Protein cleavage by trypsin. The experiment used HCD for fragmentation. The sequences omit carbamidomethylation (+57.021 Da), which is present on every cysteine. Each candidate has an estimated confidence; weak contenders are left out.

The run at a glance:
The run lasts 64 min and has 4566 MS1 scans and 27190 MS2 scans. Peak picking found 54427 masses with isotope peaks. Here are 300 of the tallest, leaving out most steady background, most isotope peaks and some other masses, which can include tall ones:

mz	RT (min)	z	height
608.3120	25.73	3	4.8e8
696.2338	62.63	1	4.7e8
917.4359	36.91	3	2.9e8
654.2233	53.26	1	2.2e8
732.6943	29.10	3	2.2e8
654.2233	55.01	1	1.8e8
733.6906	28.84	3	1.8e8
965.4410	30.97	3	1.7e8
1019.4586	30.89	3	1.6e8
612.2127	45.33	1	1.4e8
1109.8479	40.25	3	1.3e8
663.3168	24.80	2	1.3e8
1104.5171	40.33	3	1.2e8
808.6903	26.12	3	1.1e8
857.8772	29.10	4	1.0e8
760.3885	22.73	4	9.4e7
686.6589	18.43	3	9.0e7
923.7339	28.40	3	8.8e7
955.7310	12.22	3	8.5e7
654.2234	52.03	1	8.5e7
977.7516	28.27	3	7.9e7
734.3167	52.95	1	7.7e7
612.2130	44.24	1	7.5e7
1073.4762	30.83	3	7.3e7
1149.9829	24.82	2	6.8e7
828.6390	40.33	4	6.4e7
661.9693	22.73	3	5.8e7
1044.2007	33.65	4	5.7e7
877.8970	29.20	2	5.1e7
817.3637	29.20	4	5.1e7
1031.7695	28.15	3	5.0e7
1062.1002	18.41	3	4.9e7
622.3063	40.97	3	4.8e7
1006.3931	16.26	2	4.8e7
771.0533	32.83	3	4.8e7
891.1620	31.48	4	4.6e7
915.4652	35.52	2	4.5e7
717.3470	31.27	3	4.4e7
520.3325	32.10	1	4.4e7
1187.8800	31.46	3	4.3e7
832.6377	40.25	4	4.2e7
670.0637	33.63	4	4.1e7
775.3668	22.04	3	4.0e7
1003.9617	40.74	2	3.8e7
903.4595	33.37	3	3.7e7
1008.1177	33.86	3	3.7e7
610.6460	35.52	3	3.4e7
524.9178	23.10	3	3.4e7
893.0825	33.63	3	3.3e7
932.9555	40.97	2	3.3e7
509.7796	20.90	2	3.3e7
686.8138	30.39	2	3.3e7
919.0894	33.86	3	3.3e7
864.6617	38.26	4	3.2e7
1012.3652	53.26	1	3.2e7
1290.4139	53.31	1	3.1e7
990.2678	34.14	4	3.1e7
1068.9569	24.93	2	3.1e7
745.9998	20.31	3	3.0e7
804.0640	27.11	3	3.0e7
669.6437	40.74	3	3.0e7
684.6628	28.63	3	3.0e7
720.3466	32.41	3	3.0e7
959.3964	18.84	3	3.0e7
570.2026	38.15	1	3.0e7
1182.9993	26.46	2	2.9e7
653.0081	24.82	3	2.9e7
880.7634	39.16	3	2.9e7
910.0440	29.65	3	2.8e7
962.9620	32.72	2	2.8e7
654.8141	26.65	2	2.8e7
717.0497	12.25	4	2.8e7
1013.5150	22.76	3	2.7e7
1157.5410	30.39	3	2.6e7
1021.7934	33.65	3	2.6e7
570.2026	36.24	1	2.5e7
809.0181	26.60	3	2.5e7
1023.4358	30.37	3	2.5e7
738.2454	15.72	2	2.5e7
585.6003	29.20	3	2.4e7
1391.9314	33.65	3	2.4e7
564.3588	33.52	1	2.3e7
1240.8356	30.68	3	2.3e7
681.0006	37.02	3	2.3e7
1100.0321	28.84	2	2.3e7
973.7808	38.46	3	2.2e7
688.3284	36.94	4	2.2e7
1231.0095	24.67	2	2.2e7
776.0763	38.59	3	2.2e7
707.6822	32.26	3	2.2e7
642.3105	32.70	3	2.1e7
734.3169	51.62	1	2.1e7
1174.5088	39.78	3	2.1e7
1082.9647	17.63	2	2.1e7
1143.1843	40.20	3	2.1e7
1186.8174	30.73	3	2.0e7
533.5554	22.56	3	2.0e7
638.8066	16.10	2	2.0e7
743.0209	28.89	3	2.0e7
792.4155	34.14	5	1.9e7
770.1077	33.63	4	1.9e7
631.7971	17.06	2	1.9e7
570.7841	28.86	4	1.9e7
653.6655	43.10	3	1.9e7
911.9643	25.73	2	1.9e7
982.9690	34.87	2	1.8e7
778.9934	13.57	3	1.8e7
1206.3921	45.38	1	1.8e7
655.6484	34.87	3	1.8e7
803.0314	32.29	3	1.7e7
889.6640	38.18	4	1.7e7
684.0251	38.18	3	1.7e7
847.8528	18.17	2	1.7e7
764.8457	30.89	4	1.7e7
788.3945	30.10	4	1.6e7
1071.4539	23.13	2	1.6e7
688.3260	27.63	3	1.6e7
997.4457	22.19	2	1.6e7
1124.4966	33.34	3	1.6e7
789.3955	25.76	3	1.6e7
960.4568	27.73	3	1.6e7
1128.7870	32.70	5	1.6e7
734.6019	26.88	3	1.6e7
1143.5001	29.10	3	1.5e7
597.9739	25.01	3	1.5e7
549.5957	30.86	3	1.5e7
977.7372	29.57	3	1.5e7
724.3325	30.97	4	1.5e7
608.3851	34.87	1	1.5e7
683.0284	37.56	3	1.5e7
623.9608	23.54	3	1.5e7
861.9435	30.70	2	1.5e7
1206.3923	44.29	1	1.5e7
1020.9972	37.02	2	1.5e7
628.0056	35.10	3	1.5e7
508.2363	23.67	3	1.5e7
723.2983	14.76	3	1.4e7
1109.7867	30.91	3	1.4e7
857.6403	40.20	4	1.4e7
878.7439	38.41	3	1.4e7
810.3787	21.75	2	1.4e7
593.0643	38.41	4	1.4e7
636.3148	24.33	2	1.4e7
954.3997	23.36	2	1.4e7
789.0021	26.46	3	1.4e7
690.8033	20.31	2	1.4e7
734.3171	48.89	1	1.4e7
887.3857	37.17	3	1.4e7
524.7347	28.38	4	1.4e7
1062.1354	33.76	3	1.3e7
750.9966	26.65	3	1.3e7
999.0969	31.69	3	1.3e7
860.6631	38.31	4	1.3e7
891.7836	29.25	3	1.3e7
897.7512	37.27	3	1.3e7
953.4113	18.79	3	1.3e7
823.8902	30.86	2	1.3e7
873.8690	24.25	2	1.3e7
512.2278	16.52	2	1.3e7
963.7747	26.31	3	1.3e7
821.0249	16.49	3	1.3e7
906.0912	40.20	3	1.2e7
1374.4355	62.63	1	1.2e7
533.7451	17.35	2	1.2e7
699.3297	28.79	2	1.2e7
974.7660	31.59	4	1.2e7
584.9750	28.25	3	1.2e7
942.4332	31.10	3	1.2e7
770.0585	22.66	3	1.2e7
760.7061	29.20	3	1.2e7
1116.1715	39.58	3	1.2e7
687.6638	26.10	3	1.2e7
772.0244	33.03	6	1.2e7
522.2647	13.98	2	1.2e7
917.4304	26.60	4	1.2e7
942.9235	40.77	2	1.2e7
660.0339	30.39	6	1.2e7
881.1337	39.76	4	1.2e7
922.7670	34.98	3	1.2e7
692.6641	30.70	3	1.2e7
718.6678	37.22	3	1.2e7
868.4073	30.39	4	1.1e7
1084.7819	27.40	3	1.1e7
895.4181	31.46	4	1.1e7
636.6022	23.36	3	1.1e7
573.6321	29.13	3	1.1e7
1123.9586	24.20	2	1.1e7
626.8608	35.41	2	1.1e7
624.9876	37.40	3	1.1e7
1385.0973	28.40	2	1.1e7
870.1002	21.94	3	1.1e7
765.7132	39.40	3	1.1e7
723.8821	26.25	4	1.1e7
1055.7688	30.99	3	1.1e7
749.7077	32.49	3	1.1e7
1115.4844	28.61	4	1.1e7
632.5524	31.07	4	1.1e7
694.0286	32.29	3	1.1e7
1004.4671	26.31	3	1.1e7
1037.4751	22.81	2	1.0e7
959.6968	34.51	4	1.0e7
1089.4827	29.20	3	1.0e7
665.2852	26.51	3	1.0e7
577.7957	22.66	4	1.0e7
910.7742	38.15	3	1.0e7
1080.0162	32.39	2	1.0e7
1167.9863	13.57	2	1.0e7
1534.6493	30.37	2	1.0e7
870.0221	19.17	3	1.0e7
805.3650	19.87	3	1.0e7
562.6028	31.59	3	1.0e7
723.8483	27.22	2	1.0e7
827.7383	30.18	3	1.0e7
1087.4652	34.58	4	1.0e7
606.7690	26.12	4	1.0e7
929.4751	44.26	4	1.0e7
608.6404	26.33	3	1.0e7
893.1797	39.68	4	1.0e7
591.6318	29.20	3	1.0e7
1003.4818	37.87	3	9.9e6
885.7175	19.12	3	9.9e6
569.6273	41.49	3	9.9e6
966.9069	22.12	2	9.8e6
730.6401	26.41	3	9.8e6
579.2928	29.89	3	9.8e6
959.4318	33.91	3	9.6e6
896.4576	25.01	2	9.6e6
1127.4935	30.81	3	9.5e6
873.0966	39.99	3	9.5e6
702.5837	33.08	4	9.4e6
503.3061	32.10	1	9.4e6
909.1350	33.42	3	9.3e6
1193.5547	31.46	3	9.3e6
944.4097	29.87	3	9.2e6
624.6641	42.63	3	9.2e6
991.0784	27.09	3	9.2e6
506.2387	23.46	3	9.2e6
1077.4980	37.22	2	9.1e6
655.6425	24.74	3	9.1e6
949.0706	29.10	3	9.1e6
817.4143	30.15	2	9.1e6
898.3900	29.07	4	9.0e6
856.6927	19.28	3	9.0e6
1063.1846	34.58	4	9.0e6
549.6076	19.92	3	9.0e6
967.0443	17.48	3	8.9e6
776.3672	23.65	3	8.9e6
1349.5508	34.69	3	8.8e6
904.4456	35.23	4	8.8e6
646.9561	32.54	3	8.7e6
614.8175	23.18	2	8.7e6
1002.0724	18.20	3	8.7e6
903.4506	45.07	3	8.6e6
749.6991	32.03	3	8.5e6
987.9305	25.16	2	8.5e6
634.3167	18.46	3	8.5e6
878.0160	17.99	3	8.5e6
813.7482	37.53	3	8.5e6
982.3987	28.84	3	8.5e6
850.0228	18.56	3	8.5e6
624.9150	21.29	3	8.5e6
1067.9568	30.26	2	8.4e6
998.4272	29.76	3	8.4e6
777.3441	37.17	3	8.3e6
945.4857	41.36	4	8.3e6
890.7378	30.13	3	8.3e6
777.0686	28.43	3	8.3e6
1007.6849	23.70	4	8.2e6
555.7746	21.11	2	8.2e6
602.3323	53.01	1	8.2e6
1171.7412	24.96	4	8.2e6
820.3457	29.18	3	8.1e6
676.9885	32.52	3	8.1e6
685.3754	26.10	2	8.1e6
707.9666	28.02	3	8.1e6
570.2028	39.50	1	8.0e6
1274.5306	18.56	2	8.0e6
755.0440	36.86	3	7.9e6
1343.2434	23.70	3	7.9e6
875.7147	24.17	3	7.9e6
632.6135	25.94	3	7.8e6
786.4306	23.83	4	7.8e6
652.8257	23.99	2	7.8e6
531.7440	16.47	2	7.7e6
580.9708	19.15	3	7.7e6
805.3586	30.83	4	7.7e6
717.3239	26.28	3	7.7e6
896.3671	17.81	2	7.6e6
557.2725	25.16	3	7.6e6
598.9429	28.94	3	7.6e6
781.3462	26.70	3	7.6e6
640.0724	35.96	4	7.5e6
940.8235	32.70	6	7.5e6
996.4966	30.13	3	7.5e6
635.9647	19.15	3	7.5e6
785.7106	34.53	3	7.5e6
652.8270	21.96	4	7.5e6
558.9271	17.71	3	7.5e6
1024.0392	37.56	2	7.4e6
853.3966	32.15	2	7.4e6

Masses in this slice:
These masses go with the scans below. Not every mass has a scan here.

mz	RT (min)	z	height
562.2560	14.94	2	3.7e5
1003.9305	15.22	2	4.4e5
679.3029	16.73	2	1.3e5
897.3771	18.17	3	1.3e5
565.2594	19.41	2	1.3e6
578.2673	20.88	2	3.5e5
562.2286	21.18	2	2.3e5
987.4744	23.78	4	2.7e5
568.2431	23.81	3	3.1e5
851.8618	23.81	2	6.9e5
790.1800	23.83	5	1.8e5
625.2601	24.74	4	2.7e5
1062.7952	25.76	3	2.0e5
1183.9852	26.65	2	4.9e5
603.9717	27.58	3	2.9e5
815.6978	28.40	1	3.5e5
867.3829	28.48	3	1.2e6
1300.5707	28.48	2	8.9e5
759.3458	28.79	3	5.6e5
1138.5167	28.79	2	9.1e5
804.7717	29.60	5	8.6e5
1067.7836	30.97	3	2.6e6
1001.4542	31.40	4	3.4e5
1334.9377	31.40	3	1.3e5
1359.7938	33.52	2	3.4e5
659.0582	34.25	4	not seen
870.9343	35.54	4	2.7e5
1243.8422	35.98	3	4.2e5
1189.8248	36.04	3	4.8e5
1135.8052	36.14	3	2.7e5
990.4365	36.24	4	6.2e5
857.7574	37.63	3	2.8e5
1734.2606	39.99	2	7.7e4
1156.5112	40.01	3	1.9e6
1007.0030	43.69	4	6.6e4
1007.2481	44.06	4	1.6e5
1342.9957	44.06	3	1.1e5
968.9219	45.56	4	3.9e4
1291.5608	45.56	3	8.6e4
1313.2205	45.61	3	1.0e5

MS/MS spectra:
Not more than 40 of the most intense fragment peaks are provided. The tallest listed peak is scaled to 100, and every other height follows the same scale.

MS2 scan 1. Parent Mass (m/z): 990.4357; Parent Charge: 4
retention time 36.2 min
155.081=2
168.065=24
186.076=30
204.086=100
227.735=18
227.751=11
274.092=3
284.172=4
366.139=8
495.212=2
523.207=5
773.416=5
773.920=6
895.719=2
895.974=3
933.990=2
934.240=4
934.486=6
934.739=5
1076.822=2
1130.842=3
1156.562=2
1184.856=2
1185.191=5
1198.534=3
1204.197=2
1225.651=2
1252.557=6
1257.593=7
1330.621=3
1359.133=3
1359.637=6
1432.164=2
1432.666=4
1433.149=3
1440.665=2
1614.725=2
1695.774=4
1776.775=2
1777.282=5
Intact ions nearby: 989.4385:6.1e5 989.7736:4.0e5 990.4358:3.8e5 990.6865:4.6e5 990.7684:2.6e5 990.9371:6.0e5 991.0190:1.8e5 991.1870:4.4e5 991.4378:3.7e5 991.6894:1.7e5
Marked peaks: no ion series assigned
Sequence: unidentified

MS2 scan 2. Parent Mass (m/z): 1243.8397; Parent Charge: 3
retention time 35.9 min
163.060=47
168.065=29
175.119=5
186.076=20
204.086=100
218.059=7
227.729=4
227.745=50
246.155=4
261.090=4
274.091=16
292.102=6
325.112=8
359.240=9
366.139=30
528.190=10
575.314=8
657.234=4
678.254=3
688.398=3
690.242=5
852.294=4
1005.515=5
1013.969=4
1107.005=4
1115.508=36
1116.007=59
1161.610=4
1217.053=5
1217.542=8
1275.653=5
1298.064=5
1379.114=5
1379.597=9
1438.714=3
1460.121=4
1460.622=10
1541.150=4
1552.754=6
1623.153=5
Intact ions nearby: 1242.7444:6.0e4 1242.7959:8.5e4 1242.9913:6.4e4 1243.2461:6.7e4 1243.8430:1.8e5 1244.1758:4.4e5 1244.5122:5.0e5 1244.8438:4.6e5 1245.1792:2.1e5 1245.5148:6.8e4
Marked peaks: 175.12 -> y1 +R | 246.16 -> y2 +A | 359.24 -> y3 +L | 575.31 -> y5 +TD | 688.40 -> y6 +I | 218.06 -> b2 +GC | 678.25 -> b6 | 168.07 -> HexNAc-2H2O oxonium | 186.08 -> HexNAc-H2O oxonium | 204.09 -> HexNAc oxonium | 366.14 -> HexHexNAc oxonium | 528.19 -> Hex2HexNAc oxonium | 1013.97 -> Y0++ | 1115.51 -> Y1++ | 1217.05 -> Y2++ | 1298.06 -> Y3++ | 1460.12 -> Y5++ | 261.09 -> int(ME) | 1116.01 -> Y1++ isotope | 1460.62 -> Y5++ isotope
Sequence: GCMESINYNGVNITDLAR, glycosylated (about 1703 Da of glycan, composition uncertain), probability 90%

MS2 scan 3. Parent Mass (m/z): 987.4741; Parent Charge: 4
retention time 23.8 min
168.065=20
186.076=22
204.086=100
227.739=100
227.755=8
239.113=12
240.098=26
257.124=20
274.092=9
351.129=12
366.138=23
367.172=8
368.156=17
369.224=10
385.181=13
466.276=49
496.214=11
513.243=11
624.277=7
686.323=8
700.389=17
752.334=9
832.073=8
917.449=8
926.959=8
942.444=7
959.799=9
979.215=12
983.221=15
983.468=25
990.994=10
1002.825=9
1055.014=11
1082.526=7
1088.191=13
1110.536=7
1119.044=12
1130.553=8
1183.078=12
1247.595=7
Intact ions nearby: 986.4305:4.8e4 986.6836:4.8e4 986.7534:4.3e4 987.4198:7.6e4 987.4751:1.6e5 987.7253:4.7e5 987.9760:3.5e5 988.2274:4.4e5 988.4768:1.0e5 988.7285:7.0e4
Marked peaks: 369.22 -> y3 +PPR | 466.28 -> y4 +P | 700.39 -> y6 +PH | 926.96 -> y15++ | 990.99 -> y16++ +Q | 1055.01 -> y17++ +Q | 1119.04 -> y18++ +Q | 1183.08 -> y19++ +Q | 959.80 -> y23+++ | 1130.55 -> y27+++ | 686.32 -> b6 | 942.44 -> b8 +QQ | 1110.54 -> y18-NH3++ | 983.22 -> precursor-NH3++++ | 385.18 -> int(QQQ) | 513.24 -> int(QQQQ) | 983.47 -> precursor-NH3++++ isotope
Sequence: GLNSWQQQQQQQQQQQQQQQQQQQQQPHPPPR, probability 90%

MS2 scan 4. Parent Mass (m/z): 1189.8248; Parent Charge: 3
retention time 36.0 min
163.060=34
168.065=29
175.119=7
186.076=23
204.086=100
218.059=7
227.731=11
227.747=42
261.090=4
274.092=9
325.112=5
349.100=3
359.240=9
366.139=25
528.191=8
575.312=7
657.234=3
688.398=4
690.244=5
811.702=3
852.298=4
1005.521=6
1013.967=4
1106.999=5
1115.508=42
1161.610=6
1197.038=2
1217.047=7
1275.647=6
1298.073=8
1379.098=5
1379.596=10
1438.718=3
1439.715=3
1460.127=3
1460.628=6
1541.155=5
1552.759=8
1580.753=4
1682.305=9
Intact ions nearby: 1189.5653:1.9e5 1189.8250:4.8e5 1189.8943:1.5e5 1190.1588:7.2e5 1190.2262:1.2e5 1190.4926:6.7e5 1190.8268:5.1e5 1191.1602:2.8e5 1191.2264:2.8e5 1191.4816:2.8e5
Marked peaks: 175.12 -> y1 +R | 359.24 -> y3 +LA | 575.31 -> y5 +TD | 688.40 -> y6 +I | 218.06 -> b2 +GC | 349.10 -> b3 +M | 168.07 -> HexNAc-2H2O oxonium | 186.08 -> HexNAc-H2O oxonium | 204.09 -> HexNAc oxonium | 366.14 -> HexHexNAc oxonium | 528.19 -> Hex2HexNAc oxonium | 811.70 -> Y2+++ | 1013.97 -> Y0++ | 1115.51 -> Y1++ | 1217.05 -> Y2++ | 1298.07 -> Y3++ | 1379.10 -> Y4++ | 1460.13 -> Y5++ | 261.09 -> int(ME) | 1379.60 -> Y4++ isotope | 1460.63 -> Y5++ isotope
Sequence: GCMESINYNGVNITDLAR carrying about 1541 Da of N-glycan of unsettled composition, probability 90%

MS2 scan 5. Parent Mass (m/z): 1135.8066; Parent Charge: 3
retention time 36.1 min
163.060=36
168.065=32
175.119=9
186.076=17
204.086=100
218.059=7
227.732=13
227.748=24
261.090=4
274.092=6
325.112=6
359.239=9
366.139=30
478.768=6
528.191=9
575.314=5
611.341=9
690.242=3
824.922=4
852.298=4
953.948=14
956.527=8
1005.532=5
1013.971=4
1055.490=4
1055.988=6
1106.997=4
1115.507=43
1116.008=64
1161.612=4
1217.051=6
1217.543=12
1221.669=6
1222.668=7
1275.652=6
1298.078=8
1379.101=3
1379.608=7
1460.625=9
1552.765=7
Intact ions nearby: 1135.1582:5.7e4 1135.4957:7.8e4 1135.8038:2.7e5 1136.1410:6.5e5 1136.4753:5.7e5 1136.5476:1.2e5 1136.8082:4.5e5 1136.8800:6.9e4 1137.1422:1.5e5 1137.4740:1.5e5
Marked peaks: 175.12 -> y1 +R | 359.24 -> y3 +LA | 575.31 -> y5 +TD | 218.06 -> b2 +GC | 168.07 -> HexNAc-2H2O oxonium | 186.08 -> HexNAc-H2O oxonium | 204.09 -> HexNAc oxonium | 366.14 -> HexHexNAc oxonium | 528.19 -> Hex2HexNAc oxonium | 1013.97 -> Y0++ | 1115.51 -> Y1++ | 1217.05 -> Y2++ | 1298.08 -> Y3++ | 1379.10 -> Y4++ | 261.09 -> int(ME) | 1116.01 -> Y1++ isotope | 1217.54 -> Y2++ isotope | 1379.61 -> Y4++ isotope
Sequence: GCMESINYNGVNITDLAR, glycosylated (about 1378 Da of glycan, composition uncertain), probability 90%

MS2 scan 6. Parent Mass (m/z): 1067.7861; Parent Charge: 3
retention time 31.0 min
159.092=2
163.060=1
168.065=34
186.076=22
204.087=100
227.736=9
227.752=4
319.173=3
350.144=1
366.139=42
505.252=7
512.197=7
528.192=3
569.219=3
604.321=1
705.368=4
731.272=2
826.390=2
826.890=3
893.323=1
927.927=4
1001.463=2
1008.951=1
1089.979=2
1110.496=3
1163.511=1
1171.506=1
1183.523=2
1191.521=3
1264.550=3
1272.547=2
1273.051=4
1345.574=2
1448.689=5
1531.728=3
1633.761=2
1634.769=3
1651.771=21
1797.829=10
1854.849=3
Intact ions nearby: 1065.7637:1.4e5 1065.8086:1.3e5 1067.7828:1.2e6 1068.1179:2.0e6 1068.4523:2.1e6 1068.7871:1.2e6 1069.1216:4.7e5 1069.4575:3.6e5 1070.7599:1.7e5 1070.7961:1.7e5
Marked peaks: 319.17 -> y3 +GSR | 505.25 -> y4 +W | 604.32 -> y5 +V | 705.37 -> y6 +T | 168.07 -> HexNAc-2H2O oxonium | 186.08 -> HexNAc-H2O oxonium | 204.09 -> HexNAc oxonium | 366.14 -> HexHexNAc oxonium | 512.20 -> HexHexNAcFuc oxonium | 528.19 -> Hex2HexNAc oxonium | 826.39 -> Y1++ | 927.93 -> Y2++ | 1008.95 -> Y3++ | 1089.98 -> Y4++ | 1448.69 -> Y0 | 1651.77 -> Y1 | 1797.83 -> Y1+Fuc | 1854.85 -> Y2 | 159.09 -> immonium W | 826.89 -> Y1++ isotope
Sequence: ETWNNVTVWGSR plus an N-glycan near 1753 Da; its composition is open, probability 90%

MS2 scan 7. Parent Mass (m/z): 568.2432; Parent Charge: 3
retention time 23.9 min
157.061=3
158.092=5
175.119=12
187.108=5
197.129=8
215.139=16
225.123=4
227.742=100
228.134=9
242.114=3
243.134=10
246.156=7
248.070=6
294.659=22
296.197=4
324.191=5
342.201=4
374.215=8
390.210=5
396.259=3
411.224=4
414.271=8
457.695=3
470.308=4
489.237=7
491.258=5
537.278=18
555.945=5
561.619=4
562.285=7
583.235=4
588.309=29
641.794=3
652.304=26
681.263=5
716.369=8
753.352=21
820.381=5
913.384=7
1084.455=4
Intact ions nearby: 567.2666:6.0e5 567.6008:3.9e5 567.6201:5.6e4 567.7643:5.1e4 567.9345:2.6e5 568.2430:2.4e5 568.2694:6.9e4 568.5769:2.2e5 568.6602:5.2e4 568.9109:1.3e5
Marked peaks: 175.12 -> y1 +R | 246.16 -> y2 +A | 374.22 -> y3 +Q | 537.28 -> y4 +Y | 652.30 -> y5 +D | 753.35 -> y6 +T | 913.38 -> y7 +C | 681.26 -> y11++ | 243.13 -> b2 +EL | 342.20 -> b3 +V | 158.09 -> y1-NH3 | 225.12 -> b2-H2O | 324.19 -> b3-H2O | 411.22 -> b4-H2O | 215.14 -> a2
Sequence: ELVSCSNCTDYQAR, probability 99%

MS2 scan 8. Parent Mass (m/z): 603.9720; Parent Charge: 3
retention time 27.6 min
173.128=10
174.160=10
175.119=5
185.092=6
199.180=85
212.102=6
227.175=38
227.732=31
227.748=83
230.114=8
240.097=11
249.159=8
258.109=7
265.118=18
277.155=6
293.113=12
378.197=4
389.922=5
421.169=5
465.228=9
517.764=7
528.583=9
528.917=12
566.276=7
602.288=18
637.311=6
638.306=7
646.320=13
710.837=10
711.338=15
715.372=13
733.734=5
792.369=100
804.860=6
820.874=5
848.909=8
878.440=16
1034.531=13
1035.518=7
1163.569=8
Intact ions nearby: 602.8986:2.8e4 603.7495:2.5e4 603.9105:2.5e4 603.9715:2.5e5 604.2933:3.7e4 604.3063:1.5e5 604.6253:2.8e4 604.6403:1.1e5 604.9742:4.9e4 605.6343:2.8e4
Marked peaks: 378.20 -> y4 | 465.23 -> y5 +S | 602.29 -> y6 +H | 715.37 -> y7 +I | 878.44 -> y8 +Y | 1034.53 -> y10 +GV | 517.76 -> y10++ | 1163.57 -> y11 +E | 646.32 -> y12++ +Q | 710.84 -> y13++ +E | 792.37 -> y14++ +Y | 528.58 -> y14+++ | 848.91 -> y15++ +I | 566.28 -> y15+++ | 227.18 -> b2 +II | 637.31 -> y12-H2O++ | 199.18 -> a2 | 230.11 -> int(EQ-CO) | 240.10 -> int(EQ-H2O) | 249.16 -> int(IY-CO) | 258.11 -> int(EQ) | 265.12 -> int(YE-CO) | 277.16 -> int(IY) | 293.11 -> int(YE) | 421.17 -> int(YEQ) | 528.92 -> y14+++ isotope | 711.34 -> y13++ isotope
Sequence: IIYEQEGVYIHSSSGK, probability 99%

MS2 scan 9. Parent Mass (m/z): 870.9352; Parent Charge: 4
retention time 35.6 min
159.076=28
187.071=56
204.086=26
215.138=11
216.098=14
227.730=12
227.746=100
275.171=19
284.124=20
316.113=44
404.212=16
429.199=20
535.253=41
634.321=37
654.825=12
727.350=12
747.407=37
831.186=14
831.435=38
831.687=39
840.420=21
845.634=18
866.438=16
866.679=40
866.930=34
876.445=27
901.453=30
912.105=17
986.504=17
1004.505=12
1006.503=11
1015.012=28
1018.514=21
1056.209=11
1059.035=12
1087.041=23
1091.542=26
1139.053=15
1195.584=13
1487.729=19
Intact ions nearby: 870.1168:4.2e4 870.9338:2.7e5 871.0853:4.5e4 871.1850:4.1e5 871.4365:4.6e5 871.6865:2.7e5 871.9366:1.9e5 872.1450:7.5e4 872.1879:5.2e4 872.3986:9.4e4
Marked peaks: 275.17 -> y3 +GAK | 404.21 -> y4 +E | 535.25 -> y5 +M | 634.32 -> y6 +V | 747.41 -> y7 +L | 876.45 -> y8 +E | 1004.51 -> y9 +Q | 1091.54 -> y10 +S | 1487.73 -> y14 | 901.45 -> y17++ +GEK | 986.50 -> y19++ +GL | 1015.01 -> y20++ +G | 1087.04 -> y22++ +GS | 187.07 -> b2 +GE | 316.11 -> b3 +E | 429.20 -> b4 +I | 654.83 -> b12++ | 840.42 -> b17++ | 1139.05 -> b23++ | 1195.58 -> b24++ +L | 912.11 -> b27+++ +SQE | 1006.50 -> y20-NH3++ | 159.08 -> a2 | 866.44 -> precursor-H2O++++ | 866.68 -> precursor-NH3++++ | 216.10 -> int(SQ) | 284.12 -> int(PDA) | 866.93 -> precursor-NH3++++ isotope
Sequence: GEEILIQHSTAEGSGGLGEKPDALSQELVMEGAK, probability 99%

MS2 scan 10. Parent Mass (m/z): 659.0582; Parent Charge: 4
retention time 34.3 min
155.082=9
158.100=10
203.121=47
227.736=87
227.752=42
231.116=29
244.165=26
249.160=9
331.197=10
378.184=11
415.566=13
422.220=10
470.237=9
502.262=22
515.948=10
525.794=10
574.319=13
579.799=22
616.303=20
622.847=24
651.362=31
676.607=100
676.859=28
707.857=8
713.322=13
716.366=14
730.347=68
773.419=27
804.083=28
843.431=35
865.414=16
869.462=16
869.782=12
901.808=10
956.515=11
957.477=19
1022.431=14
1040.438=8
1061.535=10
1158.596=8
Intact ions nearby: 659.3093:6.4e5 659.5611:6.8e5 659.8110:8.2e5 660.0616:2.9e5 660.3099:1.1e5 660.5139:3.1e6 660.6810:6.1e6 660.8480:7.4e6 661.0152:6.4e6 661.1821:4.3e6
Marked peaks: no ion series assigned
Sequence: no confident match

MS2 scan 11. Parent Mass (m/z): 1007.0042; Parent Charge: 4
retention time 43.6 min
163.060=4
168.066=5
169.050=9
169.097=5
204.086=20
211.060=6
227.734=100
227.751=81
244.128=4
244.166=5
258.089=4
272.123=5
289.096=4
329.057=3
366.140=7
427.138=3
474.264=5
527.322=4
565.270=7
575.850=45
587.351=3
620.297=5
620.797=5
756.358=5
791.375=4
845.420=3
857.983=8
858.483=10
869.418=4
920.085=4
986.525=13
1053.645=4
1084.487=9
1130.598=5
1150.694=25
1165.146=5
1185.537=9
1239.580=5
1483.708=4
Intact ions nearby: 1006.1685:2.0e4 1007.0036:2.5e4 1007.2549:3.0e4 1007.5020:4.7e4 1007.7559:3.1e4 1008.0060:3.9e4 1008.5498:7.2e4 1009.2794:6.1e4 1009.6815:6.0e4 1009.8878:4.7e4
Marked peaks: 1053.65 -> y10 | 527.32 -> y10++ | 1150.69 -> y11 +P | 575.85 -> y11++ | 857.98 -> y17++ | 986.53 -> y19++ +PC | 1084.49 -> b11 | 1185.54 -> b12 +T | 565.27 -> int(PPANGQ) | 858.48 -> y17++ isotope
Sequence: EGTPDTGQQAVTPDLALACQPCPPANGQPPLGSLQALVR, probability 60%; alternatively anything else, probability 40%

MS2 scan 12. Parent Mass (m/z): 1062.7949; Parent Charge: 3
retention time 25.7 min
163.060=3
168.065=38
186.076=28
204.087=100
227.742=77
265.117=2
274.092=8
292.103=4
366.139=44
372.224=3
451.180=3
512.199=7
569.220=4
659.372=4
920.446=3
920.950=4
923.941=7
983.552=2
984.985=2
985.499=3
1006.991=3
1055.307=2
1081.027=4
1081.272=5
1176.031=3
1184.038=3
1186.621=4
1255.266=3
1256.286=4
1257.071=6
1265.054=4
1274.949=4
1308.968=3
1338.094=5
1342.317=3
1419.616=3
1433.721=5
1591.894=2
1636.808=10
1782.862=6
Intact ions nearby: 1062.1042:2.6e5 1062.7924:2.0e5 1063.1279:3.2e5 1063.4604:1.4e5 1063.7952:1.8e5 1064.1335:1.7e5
Marked peaks: 372.22 -> y4 | 659.37 -> y7 +TSV | 983.55 -> y10 +PNI | 265.12 -> b2 +YT | 451.18 -> b4 +AD | 168.07 -> HexNAc-2H2O oxonium | 186.08 -> HexNAc-H2O oxonium | 204.09 -> HexNAc oxonium | 366.14 -> HexHexNAc oxonium | 512.20 -> HexHexNAcFuc oxonium | 920.45 -> Y2++ | 1433.72 -> Y0 | 1636.81 -> Y1 | 1782.86 -> Y1+Fuc | 920.95 -> Y2++ isotope
Sequence: YTADPNITSVGPAK, glycosylated (about 1753 Da of glycan, composition uncertain), probability 90%

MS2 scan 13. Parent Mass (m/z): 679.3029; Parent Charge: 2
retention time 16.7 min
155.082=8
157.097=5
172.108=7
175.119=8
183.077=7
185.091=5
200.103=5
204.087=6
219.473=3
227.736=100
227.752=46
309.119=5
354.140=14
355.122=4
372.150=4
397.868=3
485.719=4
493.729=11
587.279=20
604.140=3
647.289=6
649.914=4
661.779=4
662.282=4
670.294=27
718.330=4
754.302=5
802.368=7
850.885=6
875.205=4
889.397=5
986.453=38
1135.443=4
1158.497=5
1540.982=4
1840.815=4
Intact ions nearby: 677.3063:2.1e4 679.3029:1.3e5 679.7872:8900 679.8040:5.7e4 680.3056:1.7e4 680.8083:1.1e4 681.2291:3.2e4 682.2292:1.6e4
Marked peaks: 175.12 -> y1 +R | 587.28 -> y5 | 802.37 -> y7 +NT | 889.40 -> y8 +S | 986.45 -> y9 +P | 493.73 -> y9++ | 1158.50 -> y11 +GD | 200.10 -> b2 +QA | 372.15 -> b4 +GD | 183.08 -> b2-NH3 | 354.14 -> b4-H2O | 355.12 -> b4-NH3 | 754.30 -> b8-NH3 | 172.11 -> a2 | 670.29 -> precursor-H2O++ | 157.10 -> int(PS-CO) | 185.09 -> int(PS)
Sequence: QAGDPSNTPAEDR, probability 99%

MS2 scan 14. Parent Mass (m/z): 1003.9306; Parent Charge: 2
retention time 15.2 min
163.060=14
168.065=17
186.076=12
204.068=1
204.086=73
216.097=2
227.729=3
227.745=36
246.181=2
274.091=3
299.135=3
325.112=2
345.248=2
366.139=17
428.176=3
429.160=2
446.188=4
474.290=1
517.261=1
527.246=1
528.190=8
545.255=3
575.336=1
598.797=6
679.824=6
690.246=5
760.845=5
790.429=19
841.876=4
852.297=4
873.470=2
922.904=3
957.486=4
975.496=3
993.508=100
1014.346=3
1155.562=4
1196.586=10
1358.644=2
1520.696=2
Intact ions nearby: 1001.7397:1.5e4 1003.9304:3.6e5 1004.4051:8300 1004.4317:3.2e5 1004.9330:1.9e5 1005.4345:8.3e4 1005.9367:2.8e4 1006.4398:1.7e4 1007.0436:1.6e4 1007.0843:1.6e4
Marked peaks: 246.18 -> y2 +VK | 345.25 -> y3 +V | 474.29 -> y4 +E | 575.34 -> y5 +T | 216.10 -> b2 +NT | 446.19 -> b4 +TE | 545.26 -> b5 +V | 299.14 -> b3-H2O | 428.18 -> b4-H2O | 429.16 -> b4-NH3 | 527.25 -> b5-H2O | 517.26 -> a5 | 168.07 -> HexNAc-2H2O oxonium | 186.08 -> HexNAc-H2O oxonium | 204.09 -> HexNAc oxonium | 366.14 -> HexHexNAc oxonium | 528.19 -> Hex2HexNAc oxonium | 598.80 -> Y2++ | 679.82 -> Y3++ | 760.85 -> Y4++ | 790.43 -> Y0 | 841.88 -> Y5++ | 993.51 -> Y1 | 1196.59 -> Y2 | 1358.64 -> Y3 | 1520.70 -> Y4
Sequence: N(+1216.42)TTEVVK, probability 90%

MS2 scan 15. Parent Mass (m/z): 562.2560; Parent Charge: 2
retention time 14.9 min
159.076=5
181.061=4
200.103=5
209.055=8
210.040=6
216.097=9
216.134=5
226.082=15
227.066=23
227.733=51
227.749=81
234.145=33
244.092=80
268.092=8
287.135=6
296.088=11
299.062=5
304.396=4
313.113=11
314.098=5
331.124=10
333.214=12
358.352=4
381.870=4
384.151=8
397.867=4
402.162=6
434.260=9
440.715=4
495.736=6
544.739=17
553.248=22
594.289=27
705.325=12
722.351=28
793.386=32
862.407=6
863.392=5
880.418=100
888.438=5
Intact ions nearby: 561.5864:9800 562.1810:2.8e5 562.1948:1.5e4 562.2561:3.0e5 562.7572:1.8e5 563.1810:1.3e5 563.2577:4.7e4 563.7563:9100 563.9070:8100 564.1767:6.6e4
Marked peaks: 234.15 -> y2 +SK | 333.21 -> y3 +V | 434.26 -> y4 +T | 594.29 -> y5 +C | 722.35 -> y6 +Q | 793.39 -> y7 +A | 880.42 -> y8 +S | 440.72 -> y8++ | 244.09 -> b2 +DQ | 331.12 -> b3 +S | 402.16 -> b4 +A | 216.13 -> y2-H2O | 705.33 -> y6-NH3 | 862.41 -> y8-H2O | 863.39 -> y8-NH3 | 495.74 -> y9-H2O++ | 226.08 -> b2-H2O | 227.07 -> b2-NH3 | 313.11 -> b3-H2O | 314.10 -> b3-NH3 | 384.15 -> b4-H2O | 216.10 -> a2 | 553.25 -> precursor-H2O++ | 159.08 -> int(SA) | 200.10 -> int(AQ) | 287.14 -> int(QSA)
Sequence: DQSAQCTVSK, probability 99%

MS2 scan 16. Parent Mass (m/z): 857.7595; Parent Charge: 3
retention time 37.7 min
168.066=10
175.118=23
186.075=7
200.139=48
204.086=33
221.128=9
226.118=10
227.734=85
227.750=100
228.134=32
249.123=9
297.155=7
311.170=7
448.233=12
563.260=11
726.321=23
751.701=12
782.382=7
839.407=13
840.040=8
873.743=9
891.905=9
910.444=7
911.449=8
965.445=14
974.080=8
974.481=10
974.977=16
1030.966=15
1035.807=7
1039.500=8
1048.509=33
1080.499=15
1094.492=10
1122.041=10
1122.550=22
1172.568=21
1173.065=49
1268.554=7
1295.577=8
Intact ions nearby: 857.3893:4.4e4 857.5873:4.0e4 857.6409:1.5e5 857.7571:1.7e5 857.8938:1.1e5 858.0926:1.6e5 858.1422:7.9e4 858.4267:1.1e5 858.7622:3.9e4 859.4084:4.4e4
Marked peaks: 175.12 -> y1 +R | 974.98 -> y19++ | 1048.51 -> y20++ +F | 1122.04 -> y21++ +F | 1172.57 -> y22++ +T | 228.13 -> b2 +NI | 1039.50 -> y20-H2O++ | 311.17 -> b3-H2O | 1295.58 -> b11-H2O | 200.14 -> a2 | 1122.55 -> y21++ isotope | 1173.07 -> y22++ isotope
Sequence: NITFFSTNCVEGTARGVVVATGDR, probability 60%; alternatively anything else, probability 40%

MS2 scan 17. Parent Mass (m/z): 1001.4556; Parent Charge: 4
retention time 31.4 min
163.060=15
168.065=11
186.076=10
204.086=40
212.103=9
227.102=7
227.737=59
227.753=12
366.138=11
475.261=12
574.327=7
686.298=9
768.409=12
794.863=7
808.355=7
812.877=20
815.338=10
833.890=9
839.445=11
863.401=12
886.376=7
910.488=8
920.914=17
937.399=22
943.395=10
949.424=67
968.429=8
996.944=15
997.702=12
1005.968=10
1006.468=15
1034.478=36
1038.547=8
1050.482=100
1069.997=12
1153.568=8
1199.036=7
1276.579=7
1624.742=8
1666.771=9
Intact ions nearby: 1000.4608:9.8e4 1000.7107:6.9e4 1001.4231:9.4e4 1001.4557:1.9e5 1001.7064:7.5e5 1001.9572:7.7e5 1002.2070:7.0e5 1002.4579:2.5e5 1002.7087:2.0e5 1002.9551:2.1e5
Marked peaks: 475.26 -> y4 | 574.33 -> y5 +V | 768.41 -> y7 +GH | 839.45 -> y8 +A | 910.49 -> y9 +A | 1038.55 -> y10 +Q | 1153.57 -> y11 +D | 1624.74 -> y15 | 812.88 -> y15++ | 863.40 -> y16++ +T | 920.91 -> y17++ +D | 949.42 -> y18++ +G | 1005.97 -> y19++ +I | 1034.48 -> y20++ +G | 1070.00 -> y21++ +A | 1199.04 -> y23++ +EE | 808.36 -> b8 | 937.40 -> b9 +E | 1050.48 -> b10 +I | 1276.58 -> b12 +PE | 968.43 -> b19++ | 996.94 -> b20++ +G | 794.86 -> b16-H2O++ | 212.10 -> int(PN) | 227.10 -> int(PE) | 1006.47 -> y19++ isotope
Sequence: (-17.03)-QATAQSHTEIPEGTTAEEAGIGDTPNMEDQAAGHVTQAR, probability 99%

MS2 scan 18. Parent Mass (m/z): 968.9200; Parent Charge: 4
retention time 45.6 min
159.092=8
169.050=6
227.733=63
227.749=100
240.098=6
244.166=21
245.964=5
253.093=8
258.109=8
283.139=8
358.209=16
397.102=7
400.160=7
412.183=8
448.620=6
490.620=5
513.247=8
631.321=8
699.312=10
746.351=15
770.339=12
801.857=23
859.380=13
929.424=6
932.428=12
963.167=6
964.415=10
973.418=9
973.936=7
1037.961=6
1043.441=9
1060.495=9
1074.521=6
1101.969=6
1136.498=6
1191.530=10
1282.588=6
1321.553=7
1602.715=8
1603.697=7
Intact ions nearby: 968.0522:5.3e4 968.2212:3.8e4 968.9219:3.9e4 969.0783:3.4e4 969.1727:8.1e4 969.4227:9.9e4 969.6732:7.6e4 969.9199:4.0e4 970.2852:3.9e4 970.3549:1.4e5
Marked peaks: 244.17 -> y2 +PK | 358.21 -> y3 +N | 631.32 -> y5 +CI | 746.35 -> y6 +D | 932.43 -> y7 +W | 1060.50 -> y8 +Q | 1191.53 -> y9 +M | 1602.72 -> y13 | 801.86 -> y13++ | 973.42 -> y17++ | 1037.96 -> y18++ +E | 1101.97 -> y19++ +Q | 253.09 -> b2 +HD | 400.16 -> b3 +F | 513.25 -> b4 +I | 699.31 -> b6 +GE | 1282.59 -> b11 | 770.34 -> b13++ +QE | 964.42 -> b16++ +MQE | 1043.44 -> b18++ +GT | 929.42 -> b8-H2O | 240.10 -> int(QE-H2O) | 258.11 -> int(QE) | 283.14 -> int(ANP) | 412.18 -> int(PGQE) | 159.09 -> immonium W
Sequence: HDFIGEFTSTFQEMQEGTANPGQEMQWDCINPK, probability 99%

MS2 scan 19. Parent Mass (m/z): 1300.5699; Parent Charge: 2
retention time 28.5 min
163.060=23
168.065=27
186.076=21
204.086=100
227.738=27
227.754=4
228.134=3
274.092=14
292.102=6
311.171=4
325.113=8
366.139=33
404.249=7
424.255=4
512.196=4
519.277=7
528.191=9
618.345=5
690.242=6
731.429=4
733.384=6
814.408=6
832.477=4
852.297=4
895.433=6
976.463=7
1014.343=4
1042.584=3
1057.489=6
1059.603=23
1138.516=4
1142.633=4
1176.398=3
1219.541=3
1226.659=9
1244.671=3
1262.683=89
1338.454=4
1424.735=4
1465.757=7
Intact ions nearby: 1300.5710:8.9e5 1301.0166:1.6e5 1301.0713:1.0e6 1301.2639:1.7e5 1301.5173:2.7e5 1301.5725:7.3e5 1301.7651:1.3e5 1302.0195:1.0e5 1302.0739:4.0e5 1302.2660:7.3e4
Marked peaks: 404.25 -> y4 | 519.28 -> y5 +D | 618.35 -> y6 +V | 731.43 -> y7 +I | 832.48 -> y8 +T | 228.13 -> b2 +NL | 311.17 -> b3-H2O | 424.26 -> b4-H2O | 168.07 -> HexNAc-2H2O oxonium | 186.08 -> HexNAc-H2O oxonium | 204.09 -> HexNAc oxonium | 366.14 -> HexHexNAc oxonium | 528.19 -> Hex2HexNAc oxonium | 733.38 -> Y2++ | 814.41 -> Y3++ | 895.43 -> Y4++ | 976.46 -> Y5++ | 1059.60 -> Y0 | 1262.68 -> Y1 | 1465.76 -> Y2
Sequence: NLTIVDSGLK plus an N-glycan near 1541 Da; its composition is open, probability 90%

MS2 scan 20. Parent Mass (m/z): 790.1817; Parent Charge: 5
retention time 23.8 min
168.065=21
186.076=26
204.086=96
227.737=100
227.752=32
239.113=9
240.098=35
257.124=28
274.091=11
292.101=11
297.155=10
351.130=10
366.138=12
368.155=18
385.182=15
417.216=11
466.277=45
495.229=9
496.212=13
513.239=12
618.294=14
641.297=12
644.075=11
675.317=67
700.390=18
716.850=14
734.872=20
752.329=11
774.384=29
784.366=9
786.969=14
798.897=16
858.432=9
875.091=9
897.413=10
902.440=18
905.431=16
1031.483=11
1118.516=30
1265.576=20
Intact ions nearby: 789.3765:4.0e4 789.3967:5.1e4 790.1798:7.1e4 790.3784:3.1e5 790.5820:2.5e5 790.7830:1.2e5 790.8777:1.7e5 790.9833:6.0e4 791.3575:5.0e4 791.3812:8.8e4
Marked peaks: 466.28 -> y4 | 700.39 -> y6 +PH | 734.87 -> y12++ | 798.90 -> y13++ +Q
Sequence: GLNSWQQQQQQQQQQQQQQQQQQQQQPHPPPR, probability 60%; alternatively anything else, probability 40%

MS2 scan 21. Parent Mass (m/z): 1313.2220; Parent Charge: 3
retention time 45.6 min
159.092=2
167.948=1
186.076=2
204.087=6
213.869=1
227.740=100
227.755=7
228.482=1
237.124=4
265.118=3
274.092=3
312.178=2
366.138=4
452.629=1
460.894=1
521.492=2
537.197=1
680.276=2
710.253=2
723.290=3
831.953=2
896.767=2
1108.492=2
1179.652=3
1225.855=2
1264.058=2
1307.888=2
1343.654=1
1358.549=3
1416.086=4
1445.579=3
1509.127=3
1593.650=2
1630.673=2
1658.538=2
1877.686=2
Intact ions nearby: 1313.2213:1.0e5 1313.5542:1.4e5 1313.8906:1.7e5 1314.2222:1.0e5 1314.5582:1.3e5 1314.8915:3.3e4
Marked peaks: 710.25 -> y6 | 1358.55 -> y12 | 1445.58 -> y13 +S | 723.29 -> y13++ | 265.12 -> b2 +TY | 1108.49 -> b9 | 237.12 -> a2 | 159.09 -> immonium W
Sequence: TYAQSQGWWTGEDEFNFAQVFSPADDHLDCCAGK, probability 60%; alternatively anything else, probability 40%

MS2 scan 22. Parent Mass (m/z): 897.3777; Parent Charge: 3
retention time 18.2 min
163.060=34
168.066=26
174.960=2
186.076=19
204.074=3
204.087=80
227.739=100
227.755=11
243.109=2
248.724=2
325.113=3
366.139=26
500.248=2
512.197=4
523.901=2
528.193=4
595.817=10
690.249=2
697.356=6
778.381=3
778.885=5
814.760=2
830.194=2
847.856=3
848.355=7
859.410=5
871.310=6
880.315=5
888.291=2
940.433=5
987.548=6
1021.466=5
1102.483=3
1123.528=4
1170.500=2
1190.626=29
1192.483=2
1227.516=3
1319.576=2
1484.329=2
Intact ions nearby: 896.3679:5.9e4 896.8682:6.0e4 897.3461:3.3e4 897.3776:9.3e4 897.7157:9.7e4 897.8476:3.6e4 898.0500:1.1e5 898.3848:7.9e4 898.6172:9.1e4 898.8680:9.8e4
Marked peaks: no ion series assigned
Sequence: unknown

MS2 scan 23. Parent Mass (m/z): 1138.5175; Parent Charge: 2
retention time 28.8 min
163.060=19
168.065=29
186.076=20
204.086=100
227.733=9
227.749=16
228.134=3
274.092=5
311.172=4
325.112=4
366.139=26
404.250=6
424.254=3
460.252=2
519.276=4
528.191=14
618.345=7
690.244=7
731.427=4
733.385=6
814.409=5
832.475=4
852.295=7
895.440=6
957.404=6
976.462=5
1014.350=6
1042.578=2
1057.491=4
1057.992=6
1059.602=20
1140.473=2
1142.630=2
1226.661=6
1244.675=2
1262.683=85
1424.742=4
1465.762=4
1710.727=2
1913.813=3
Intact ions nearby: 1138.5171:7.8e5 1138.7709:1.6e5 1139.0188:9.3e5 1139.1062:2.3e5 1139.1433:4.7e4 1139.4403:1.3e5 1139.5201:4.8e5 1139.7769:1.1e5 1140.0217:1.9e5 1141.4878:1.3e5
Marked peaks: 404.25 -> y4 | 519.28 -> y5 +D | 618.35 -> y6 +V | 731.43 -> y7 +I | 832.48 -> y8 +T | 228.13 -> b2 +NL | 311.17 -> b3-H2O | 424.25 -> b4-H2O | 168.07 -> HexNAc-2H2O oxonium | 186.08 -> HexNAc-H2O oxonium | 204.09 -> HexNAc oxonium | 366.14 -> HexHexNAc oxonium | 528.19 -> Hex2HexNAc oxonium | 733.39 -> Y2++ | 814.41 -> Y3++ | 895.44 -> Y4++ | 976.46 -> Y5++ | 1059.60 -> Y0 | 1262.68 -> Y1 | 1465.76 -> Y2
Sequence: NLTIVDSGLK with an N-glycan of about 1216 Da, composition not settled, probability 90%

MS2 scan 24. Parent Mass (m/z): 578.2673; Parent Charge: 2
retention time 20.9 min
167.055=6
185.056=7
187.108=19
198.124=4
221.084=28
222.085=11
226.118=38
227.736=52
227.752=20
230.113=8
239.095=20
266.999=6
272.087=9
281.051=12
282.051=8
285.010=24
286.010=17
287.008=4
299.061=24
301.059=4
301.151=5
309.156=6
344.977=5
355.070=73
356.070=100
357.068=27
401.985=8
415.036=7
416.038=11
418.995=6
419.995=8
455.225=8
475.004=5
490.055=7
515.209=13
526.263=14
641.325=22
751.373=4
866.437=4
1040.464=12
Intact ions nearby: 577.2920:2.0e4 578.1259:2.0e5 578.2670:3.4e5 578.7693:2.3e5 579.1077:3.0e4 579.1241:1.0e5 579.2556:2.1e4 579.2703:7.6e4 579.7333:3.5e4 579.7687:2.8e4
Marked peaks: 187.11 -> y2 +AP | 641.33 -> y6 | 866.44 -> y8 +PQ | 515.21 -> b5 | 1040.46 -> b10 | 526.26 -> y5-H2O | 751.37 -> y7-H2O | 185.06 -> b2-H2O | 272.09 -> b3-H2O
Sequence: N(+0.98)SSPQPQTQAP, probability 85%; alternatively anything else, probability 15%

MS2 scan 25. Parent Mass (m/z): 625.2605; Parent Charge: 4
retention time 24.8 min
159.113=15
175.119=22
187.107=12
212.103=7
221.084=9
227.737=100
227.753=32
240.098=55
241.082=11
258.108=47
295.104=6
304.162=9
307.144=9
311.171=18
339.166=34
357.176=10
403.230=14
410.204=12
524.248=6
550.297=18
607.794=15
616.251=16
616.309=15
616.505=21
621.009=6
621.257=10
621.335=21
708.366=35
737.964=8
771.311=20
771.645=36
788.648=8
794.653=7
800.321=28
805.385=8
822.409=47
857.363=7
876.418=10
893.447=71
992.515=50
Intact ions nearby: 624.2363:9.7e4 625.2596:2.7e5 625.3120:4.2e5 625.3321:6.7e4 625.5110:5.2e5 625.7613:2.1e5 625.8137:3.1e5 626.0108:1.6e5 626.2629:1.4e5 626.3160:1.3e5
Marked peaks: 307.14 -> y2 +CK | 857.36 -> y6 | 771.31 -> y18+++ | 800.32 -> y19+++ +S | 187.11 -> b2 +VS | 159.11 -> a2 | 621.01 -> precursor-NH3++++ | 621.26 -> precursor-NH3++++ isotope | 771.65 -> y18+++ isotope
Sequence: VSTCTDHELENHSMYCVQCK, probability 60%; alternatively anything else, probability 40%
Looks chimeric with: EQVANSAFVER/2 at m/z 625.31, with 175.12 -> y1 | 258.11 -> b2 | 304.16 -> y2 | 357.18 -> b3 | 403.23 -> y3 | 550.30 -> y4 | 621.34 -> y5 | 708.37 -> y6 | 822.41 -> y7 | 893.45 -> y8 | 992.52 -> y9

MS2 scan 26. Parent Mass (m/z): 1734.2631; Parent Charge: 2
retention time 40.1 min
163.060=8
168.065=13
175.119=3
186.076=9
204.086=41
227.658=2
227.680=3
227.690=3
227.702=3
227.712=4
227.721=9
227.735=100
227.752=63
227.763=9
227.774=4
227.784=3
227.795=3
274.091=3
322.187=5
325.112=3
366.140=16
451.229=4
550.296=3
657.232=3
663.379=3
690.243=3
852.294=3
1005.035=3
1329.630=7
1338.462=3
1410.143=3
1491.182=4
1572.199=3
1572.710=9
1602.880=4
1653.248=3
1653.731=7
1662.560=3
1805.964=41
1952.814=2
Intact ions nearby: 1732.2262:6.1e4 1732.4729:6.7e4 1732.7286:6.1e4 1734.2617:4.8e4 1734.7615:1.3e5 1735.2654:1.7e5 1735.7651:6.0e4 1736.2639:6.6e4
Marked peaks: 175.12 -> y1 +R | 322.19 -> y2 +F | 451.23 -> y3 +E | 550.30 -> y4 +V | 663.38 -> y5 +L | 168.07 -> HexNAc-2H2O oxonium | 186.08 -> HexNAc-H2O oxonium | 204.09 -> HexNAc oxonium | 366.14 -> HexHexNAc oxonium | 1005.04 -> Y2++ | 1602.88 -> Y0 | 1805.96 -> Y1
Sequence: VDGQLVN(+1864.63)LTLVEFR, probability 90%

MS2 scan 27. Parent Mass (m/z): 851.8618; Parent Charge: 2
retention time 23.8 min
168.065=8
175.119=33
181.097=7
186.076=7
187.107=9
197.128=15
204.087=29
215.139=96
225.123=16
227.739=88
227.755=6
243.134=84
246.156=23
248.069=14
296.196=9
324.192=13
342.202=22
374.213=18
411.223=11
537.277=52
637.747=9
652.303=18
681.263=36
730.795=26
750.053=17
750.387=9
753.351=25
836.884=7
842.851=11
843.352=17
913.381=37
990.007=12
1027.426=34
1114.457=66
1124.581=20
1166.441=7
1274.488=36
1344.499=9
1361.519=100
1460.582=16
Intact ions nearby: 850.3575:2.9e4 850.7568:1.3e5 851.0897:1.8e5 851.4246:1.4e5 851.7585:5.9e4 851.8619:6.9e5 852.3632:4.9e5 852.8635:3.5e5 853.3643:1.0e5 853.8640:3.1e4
Same neutral mass as scan 7, at another charge and at about the same time. Recurring here: scan 7's y1, y2, y3, y4, y5, y6, y7 and y11++.
Marked peaks: 175.12 -> y1 +R | 246.16 -> y2 +A | 374.21 -> y3 +Q | 537.28 -> y4 +Y | 652.30 -> y5 +D | 753.35 -> y6 +T | 913.38 -> y7 +C | 1027.43 -> y8 +N | 1114.46 -> y9 +S | 1274.49 -> y10 +C | 637.75 -> y10++ | 1361.52 -> y11 +S | 681.26 -> y11++ | 1460.58 -> y12 +V | 730.80 -> y12++ | 243.13 -> b2 +EL | 342.20 -> b3 +V | 1166.44 -> b10 | 1344.50 -> y11-NH3 | 225.12 -> b2-H2O | 324.19 -> b3-H2O | 411.22 -> b4-H2O | 215.14 -> a2 | 842.85 -> precursor-H2O++ | 843.35 -> precursor-NH3++ | 187.11 -> int(VS) | 248.07 -> int(SC)
Sequence: ELVSCSNCTDYQAR, probability 99%

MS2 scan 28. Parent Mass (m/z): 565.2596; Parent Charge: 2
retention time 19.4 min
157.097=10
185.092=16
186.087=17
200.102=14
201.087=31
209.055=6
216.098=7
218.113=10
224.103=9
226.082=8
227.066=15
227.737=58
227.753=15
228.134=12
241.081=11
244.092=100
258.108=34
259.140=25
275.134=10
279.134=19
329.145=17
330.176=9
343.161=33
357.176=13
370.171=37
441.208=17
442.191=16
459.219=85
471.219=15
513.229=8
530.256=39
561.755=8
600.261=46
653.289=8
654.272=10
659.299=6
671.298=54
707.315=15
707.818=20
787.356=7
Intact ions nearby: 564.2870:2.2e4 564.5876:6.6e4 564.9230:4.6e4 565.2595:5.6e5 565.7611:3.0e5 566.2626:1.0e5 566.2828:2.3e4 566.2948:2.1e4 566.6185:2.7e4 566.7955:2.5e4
Marked peaks: 218.11 -> y2 +QA | 275.13 -> y3 +G | 459.22 -> y5 +PS | 530.26 -> y6 +A | 659.30 -> y7 +E | 787.36 -> y8 +Q | 244.09 -> b2 +DQ | 343.16 -> b3 +V | 471.22 -> b4 +Q | 600.26 -> b5 +E | 671.30 -> b6 +A | 200.10 -> y2-H2O | 201.09 -> y2-NH3 | 258.11 -> y3-NH3 | 441.21 -> y5-H2O | 442.19 -> y5-NH3 | 513.23 -> y6-NH3 | 226.08 -> b2-H2O | 227.07 -> b2-NH3 | 653.29 -> b6-H2O | 654.27 -> b6-NH3 | 216.10 -> a2 | 157.10 -> int(PS-CO) | 185.09 -> int(PS) | 186.09 -> int(GQ) | 228.13 -> int(QV) | 329.15 -> int(QEA) | 357.18 -> int(VQE) | 370.17 -> int(PSGQ)
Sequence: DQVQEAPSGQA, probability 99%

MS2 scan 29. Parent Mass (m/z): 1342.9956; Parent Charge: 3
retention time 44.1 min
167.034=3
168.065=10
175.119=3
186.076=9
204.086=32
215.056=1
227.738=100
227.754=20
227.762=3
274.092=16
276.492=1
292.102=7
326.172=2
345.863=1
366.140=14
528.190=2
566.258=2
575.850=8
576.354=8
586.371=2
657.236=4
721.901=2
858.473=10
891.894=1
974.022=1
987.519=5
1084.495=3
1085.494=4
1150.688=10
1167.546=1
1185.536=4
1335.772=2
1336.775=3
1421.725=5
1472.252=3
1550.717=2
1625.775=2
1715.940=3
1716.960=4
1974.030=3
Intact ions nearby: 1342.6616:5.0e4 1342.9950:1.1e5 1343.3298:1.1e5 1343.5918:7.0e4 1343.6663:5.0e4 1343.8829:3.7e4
Marked peaks: 175.12 -> y1 +R | 586.37 -> y5 | 1150.69 -> y11 | 575.85 -> y11++ | 1335.77 -> y13 +GQ | 1715.94 -> y17 | 858.47 -> y17++ | 1084.50 -> b11 | 1185.54 -> b12 +T | 576.35 -> y11++ isotope | 1085.49 -> b11 isotope | 1336.78 -> y13 isotope
Sequence: EGTPDTGQQAVTPDLALACQPCPPAN(+0.98)GQPPLGSLQALVR with an M+1 precursor, probability 60%; alternatively anything else, probability 40%

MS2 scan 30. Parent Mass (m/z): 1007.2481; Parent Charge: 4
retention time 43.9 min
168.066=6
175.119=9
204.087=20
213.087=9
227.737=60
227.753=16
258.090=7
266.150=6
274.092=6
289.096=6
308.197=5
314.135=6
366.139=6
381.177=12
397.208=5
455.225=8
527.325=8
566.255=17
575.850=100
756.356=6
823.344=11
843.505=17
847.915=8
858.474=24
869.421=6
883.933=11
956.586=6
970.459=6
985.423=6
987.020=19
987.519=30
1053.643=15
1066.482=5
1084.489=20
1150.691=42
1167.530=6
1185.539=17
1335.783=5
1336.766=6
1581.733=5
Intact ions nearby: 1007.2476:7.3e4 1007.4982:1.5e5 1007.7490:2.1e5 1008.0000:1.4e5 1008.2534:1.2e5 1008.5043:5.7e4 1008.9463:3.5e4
Marked peaks: 175.12 -> y1 +R | 843.51 -> y8 | 956.59 -> y9 +L | 1053.64 -> y10 +P | 527.33 -> y10++ | 1150.69 -> y11 +P | 575.85 -> y11++ | 1335.78 -> y13 +GQ | 858.47 -> y17++ | 987.02 -> y19++ +PC | 985.42 -> b10 | 1084.49 -> b11 +V | 1185.54 -> b12 +T | 1581.73 -> b16 | 1066.48 -> b11-H2O | 1167.53 -> b12-H2O | 213.09 -> int(PD) | 258.09 -> int(PC) | 266.15 -> int(PPA) | 289.10 -> int(CQ) | 308.20 -> int(PPL) | 314.14 -> int(TPD) | 381.18 -> int(PPAN(+0.98)) | 397.21 -> int(PDLA) | 566.26 -> int(PPAN(+0.98)GQ) | 987.52 -> y19++ isotope
Sequence: EGTPDTGQQAVTPDLALACQPCPPAN(+0.98)GQPPLGSLQALVR, probability 90%

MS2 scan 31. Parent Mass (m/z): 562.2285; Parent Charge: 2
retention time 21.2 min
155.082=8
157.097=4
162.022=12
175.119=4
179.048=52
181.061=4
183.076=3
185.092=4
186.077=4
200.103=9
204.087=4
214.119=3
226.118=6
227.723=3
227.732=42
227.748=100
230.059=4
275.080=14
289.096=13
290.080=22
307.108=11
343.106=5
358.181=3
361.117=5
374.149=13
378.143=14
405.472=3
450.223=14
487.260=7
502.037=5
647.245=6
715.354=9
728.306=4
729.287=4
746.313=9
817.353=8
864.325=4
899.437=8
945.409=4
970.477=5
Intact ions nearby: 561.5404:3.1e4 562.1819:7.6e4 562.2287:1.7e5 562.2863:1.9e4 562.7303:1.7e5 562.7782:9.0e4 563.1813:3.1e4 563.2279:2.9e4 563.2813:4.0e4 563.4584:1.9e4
Marked peaks: 179.05 -> y1 +C | 307.11 -> y2 +Q | 378.14 -> y3 +A | 275.08 -> b2 +CN | 374.15 -> b3 +V | 647.25 -> b6 +SEG | 746.31 -> b7 +V | 817.35 -> b8 +A | 945.41 -> b9 +Q | 289.10 -> y2-H2O | 290.08 -> y2-NH3 | 361.12 -> y3-NH3 | 728.31 -> b7-H2O | 729.29 -> b7-NH3
Sequence: CNVSEGVAQC, probability 99%

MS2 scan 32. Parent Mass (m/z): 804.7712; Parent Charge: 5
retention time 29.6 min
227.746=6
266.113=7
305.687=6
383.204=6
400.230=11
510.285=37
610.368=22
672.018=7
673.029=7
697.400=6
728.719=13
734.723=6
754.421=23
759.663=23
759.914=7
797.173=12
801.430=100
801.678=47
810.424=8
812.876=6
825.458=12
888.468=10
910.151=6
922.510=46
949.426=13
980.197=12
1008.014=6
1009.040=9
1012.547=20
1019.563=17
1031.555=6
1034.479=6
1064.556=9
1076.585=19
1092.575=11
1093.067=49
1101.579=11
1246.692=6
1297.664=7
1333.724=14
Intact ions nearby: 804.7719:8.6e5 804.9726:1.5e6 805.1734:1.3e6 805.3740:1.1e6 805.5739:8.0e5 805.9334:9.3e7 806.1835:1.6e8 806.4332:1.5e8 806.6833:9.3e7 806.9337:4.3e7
Compared with scan 17, the neutral mass is about 17.03 Da heavier. The peaks in common include scan 17's y15++, y18++ and y20++.
Marked peaks: 812.88 -> y15++ | 949.43 -> y18++ +GDT | 1034.48 -> y20++ +GI
Sequence: QATAQSHTEIPEGTTAEEAGIGDTPNMEDQAAGHVTQAR, probability 60%; alternatively anything else, probability 40%

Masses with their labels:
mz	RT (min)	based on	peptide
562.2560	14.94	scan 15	DQSAQCTVSK
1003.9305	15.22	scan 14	N(+1216.42)TTEVVK
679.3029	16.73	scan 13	QAGDPSNTPAEDR
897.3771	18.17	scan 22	unknown
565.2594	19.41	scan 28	DQVQEAPSGQA
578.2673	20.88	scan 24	N(+0.98)SSPQPQTQAP
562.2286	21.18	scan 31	CNVSEGVAQC
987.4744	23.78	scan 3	GLNSWQQQQQQQQQQQQQQQQQQQQQPHPPPR
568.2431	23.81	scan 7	ELVSCSNCTDYQAR
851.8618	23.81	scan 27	ELVSCSNCTDYQAR
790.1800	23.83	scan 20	GLNSWQQQQQQQQQQQQQQQQQQQQQPHPPPR (uncertain)
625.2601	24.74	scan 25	VSTCTDHELENHSMYCVQCK (uncertain)
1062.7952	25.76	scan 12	YTADPNITSVGPAK carrying about 1753 Da of N-glycan of unsettled composition
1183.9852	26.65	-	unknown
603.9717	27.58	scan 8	IIYEQEGVYIHSSSGK
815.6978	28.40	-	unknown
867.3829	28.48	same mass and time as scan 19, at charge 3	NLTIVDSGLK, glycosylated (about 1541 Da of glycan, composition uncertain)
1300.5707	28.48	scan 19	NLTIVDSGLK, glycosylated (about 1541 Da of glycan, composition uncertain)
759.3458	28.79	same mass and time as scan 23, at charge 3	NLTIVDSGLK carrying about 1216 Da of N-glycan of unsettled composition
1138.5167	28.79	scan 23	NLTIVDSGLK with an N-glycan of about 1216 Da, composition not settled
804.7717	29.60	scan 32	QATAQSHTEIPEGTTAEEAGIGDTPNMEDQAAGHVTQAR (uncertain)
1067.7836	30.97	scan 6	ETWNNVTVWGSR, glycosylated (about 1753 Da of glycan, composition uncertain)
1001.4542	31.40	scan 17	(-17.03)-QATAQSHTEIPEGTTAEEAGIGDTPNMEDQAAGHVTQAR
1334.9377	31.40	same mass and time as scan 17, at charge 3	(-17.03)-QATAQSHTEIPEGTTAEEAGIGDTPNMEDQAAGHVTQAR
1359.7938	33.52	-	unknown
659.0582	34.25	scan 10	unknown
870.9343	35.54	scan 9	GEEILIQHSTAEGSGGLGEKPDALSQELVMEGAK
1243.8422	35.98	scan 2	GCMESINYNGVNITDLAR with an N-glycan of about 1703 Da, composition not settled
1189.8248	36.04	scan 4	GCMESINYNGVNITDLAR, glycosylated (about 1541 Da of glycan, composition uncertain)
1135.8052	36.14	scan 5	GCMESINYNGVNITDLAR with an N-glycan of about 1378 Da, composition not settled
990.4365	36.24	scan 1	unknown
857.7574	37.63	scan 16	NITFFSTNCVEGTARGVVVATGDR (uncertain)
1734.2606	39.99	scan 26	VDGQLVN(+1864.63)LTLVEFR
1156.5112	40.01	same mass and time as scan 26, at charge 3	VDGQLVN(+1864.63)LTLVEFR
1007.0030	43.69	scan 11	EGTPDTGQQAVTPDLALACQPCPPANGQPPLGSLQALVR (uncertain)
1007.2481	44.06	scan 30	EGTPDTGQQAVTPDLALACQPCPPAN(+0.98)GQPPLGSLQALVR
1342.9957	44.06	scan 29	EGTPDTGQQAVTPDLALACQPCPPAN(+0.98)GQPPLGSLQALVR with an M+1 precursor (uncertain)
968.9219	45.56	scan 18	HDFIGEFTSTFQEMQEGTANPGQEMQWDCINPK
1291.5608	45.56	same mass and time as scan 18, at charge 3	HDFIGEFTSTFQEMQEGTANPGQEMQWDCINPK
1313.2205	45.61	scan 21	TYAQSQGWWTGEDEFNFAQVFSPADDHLDCCAGK (uncertain)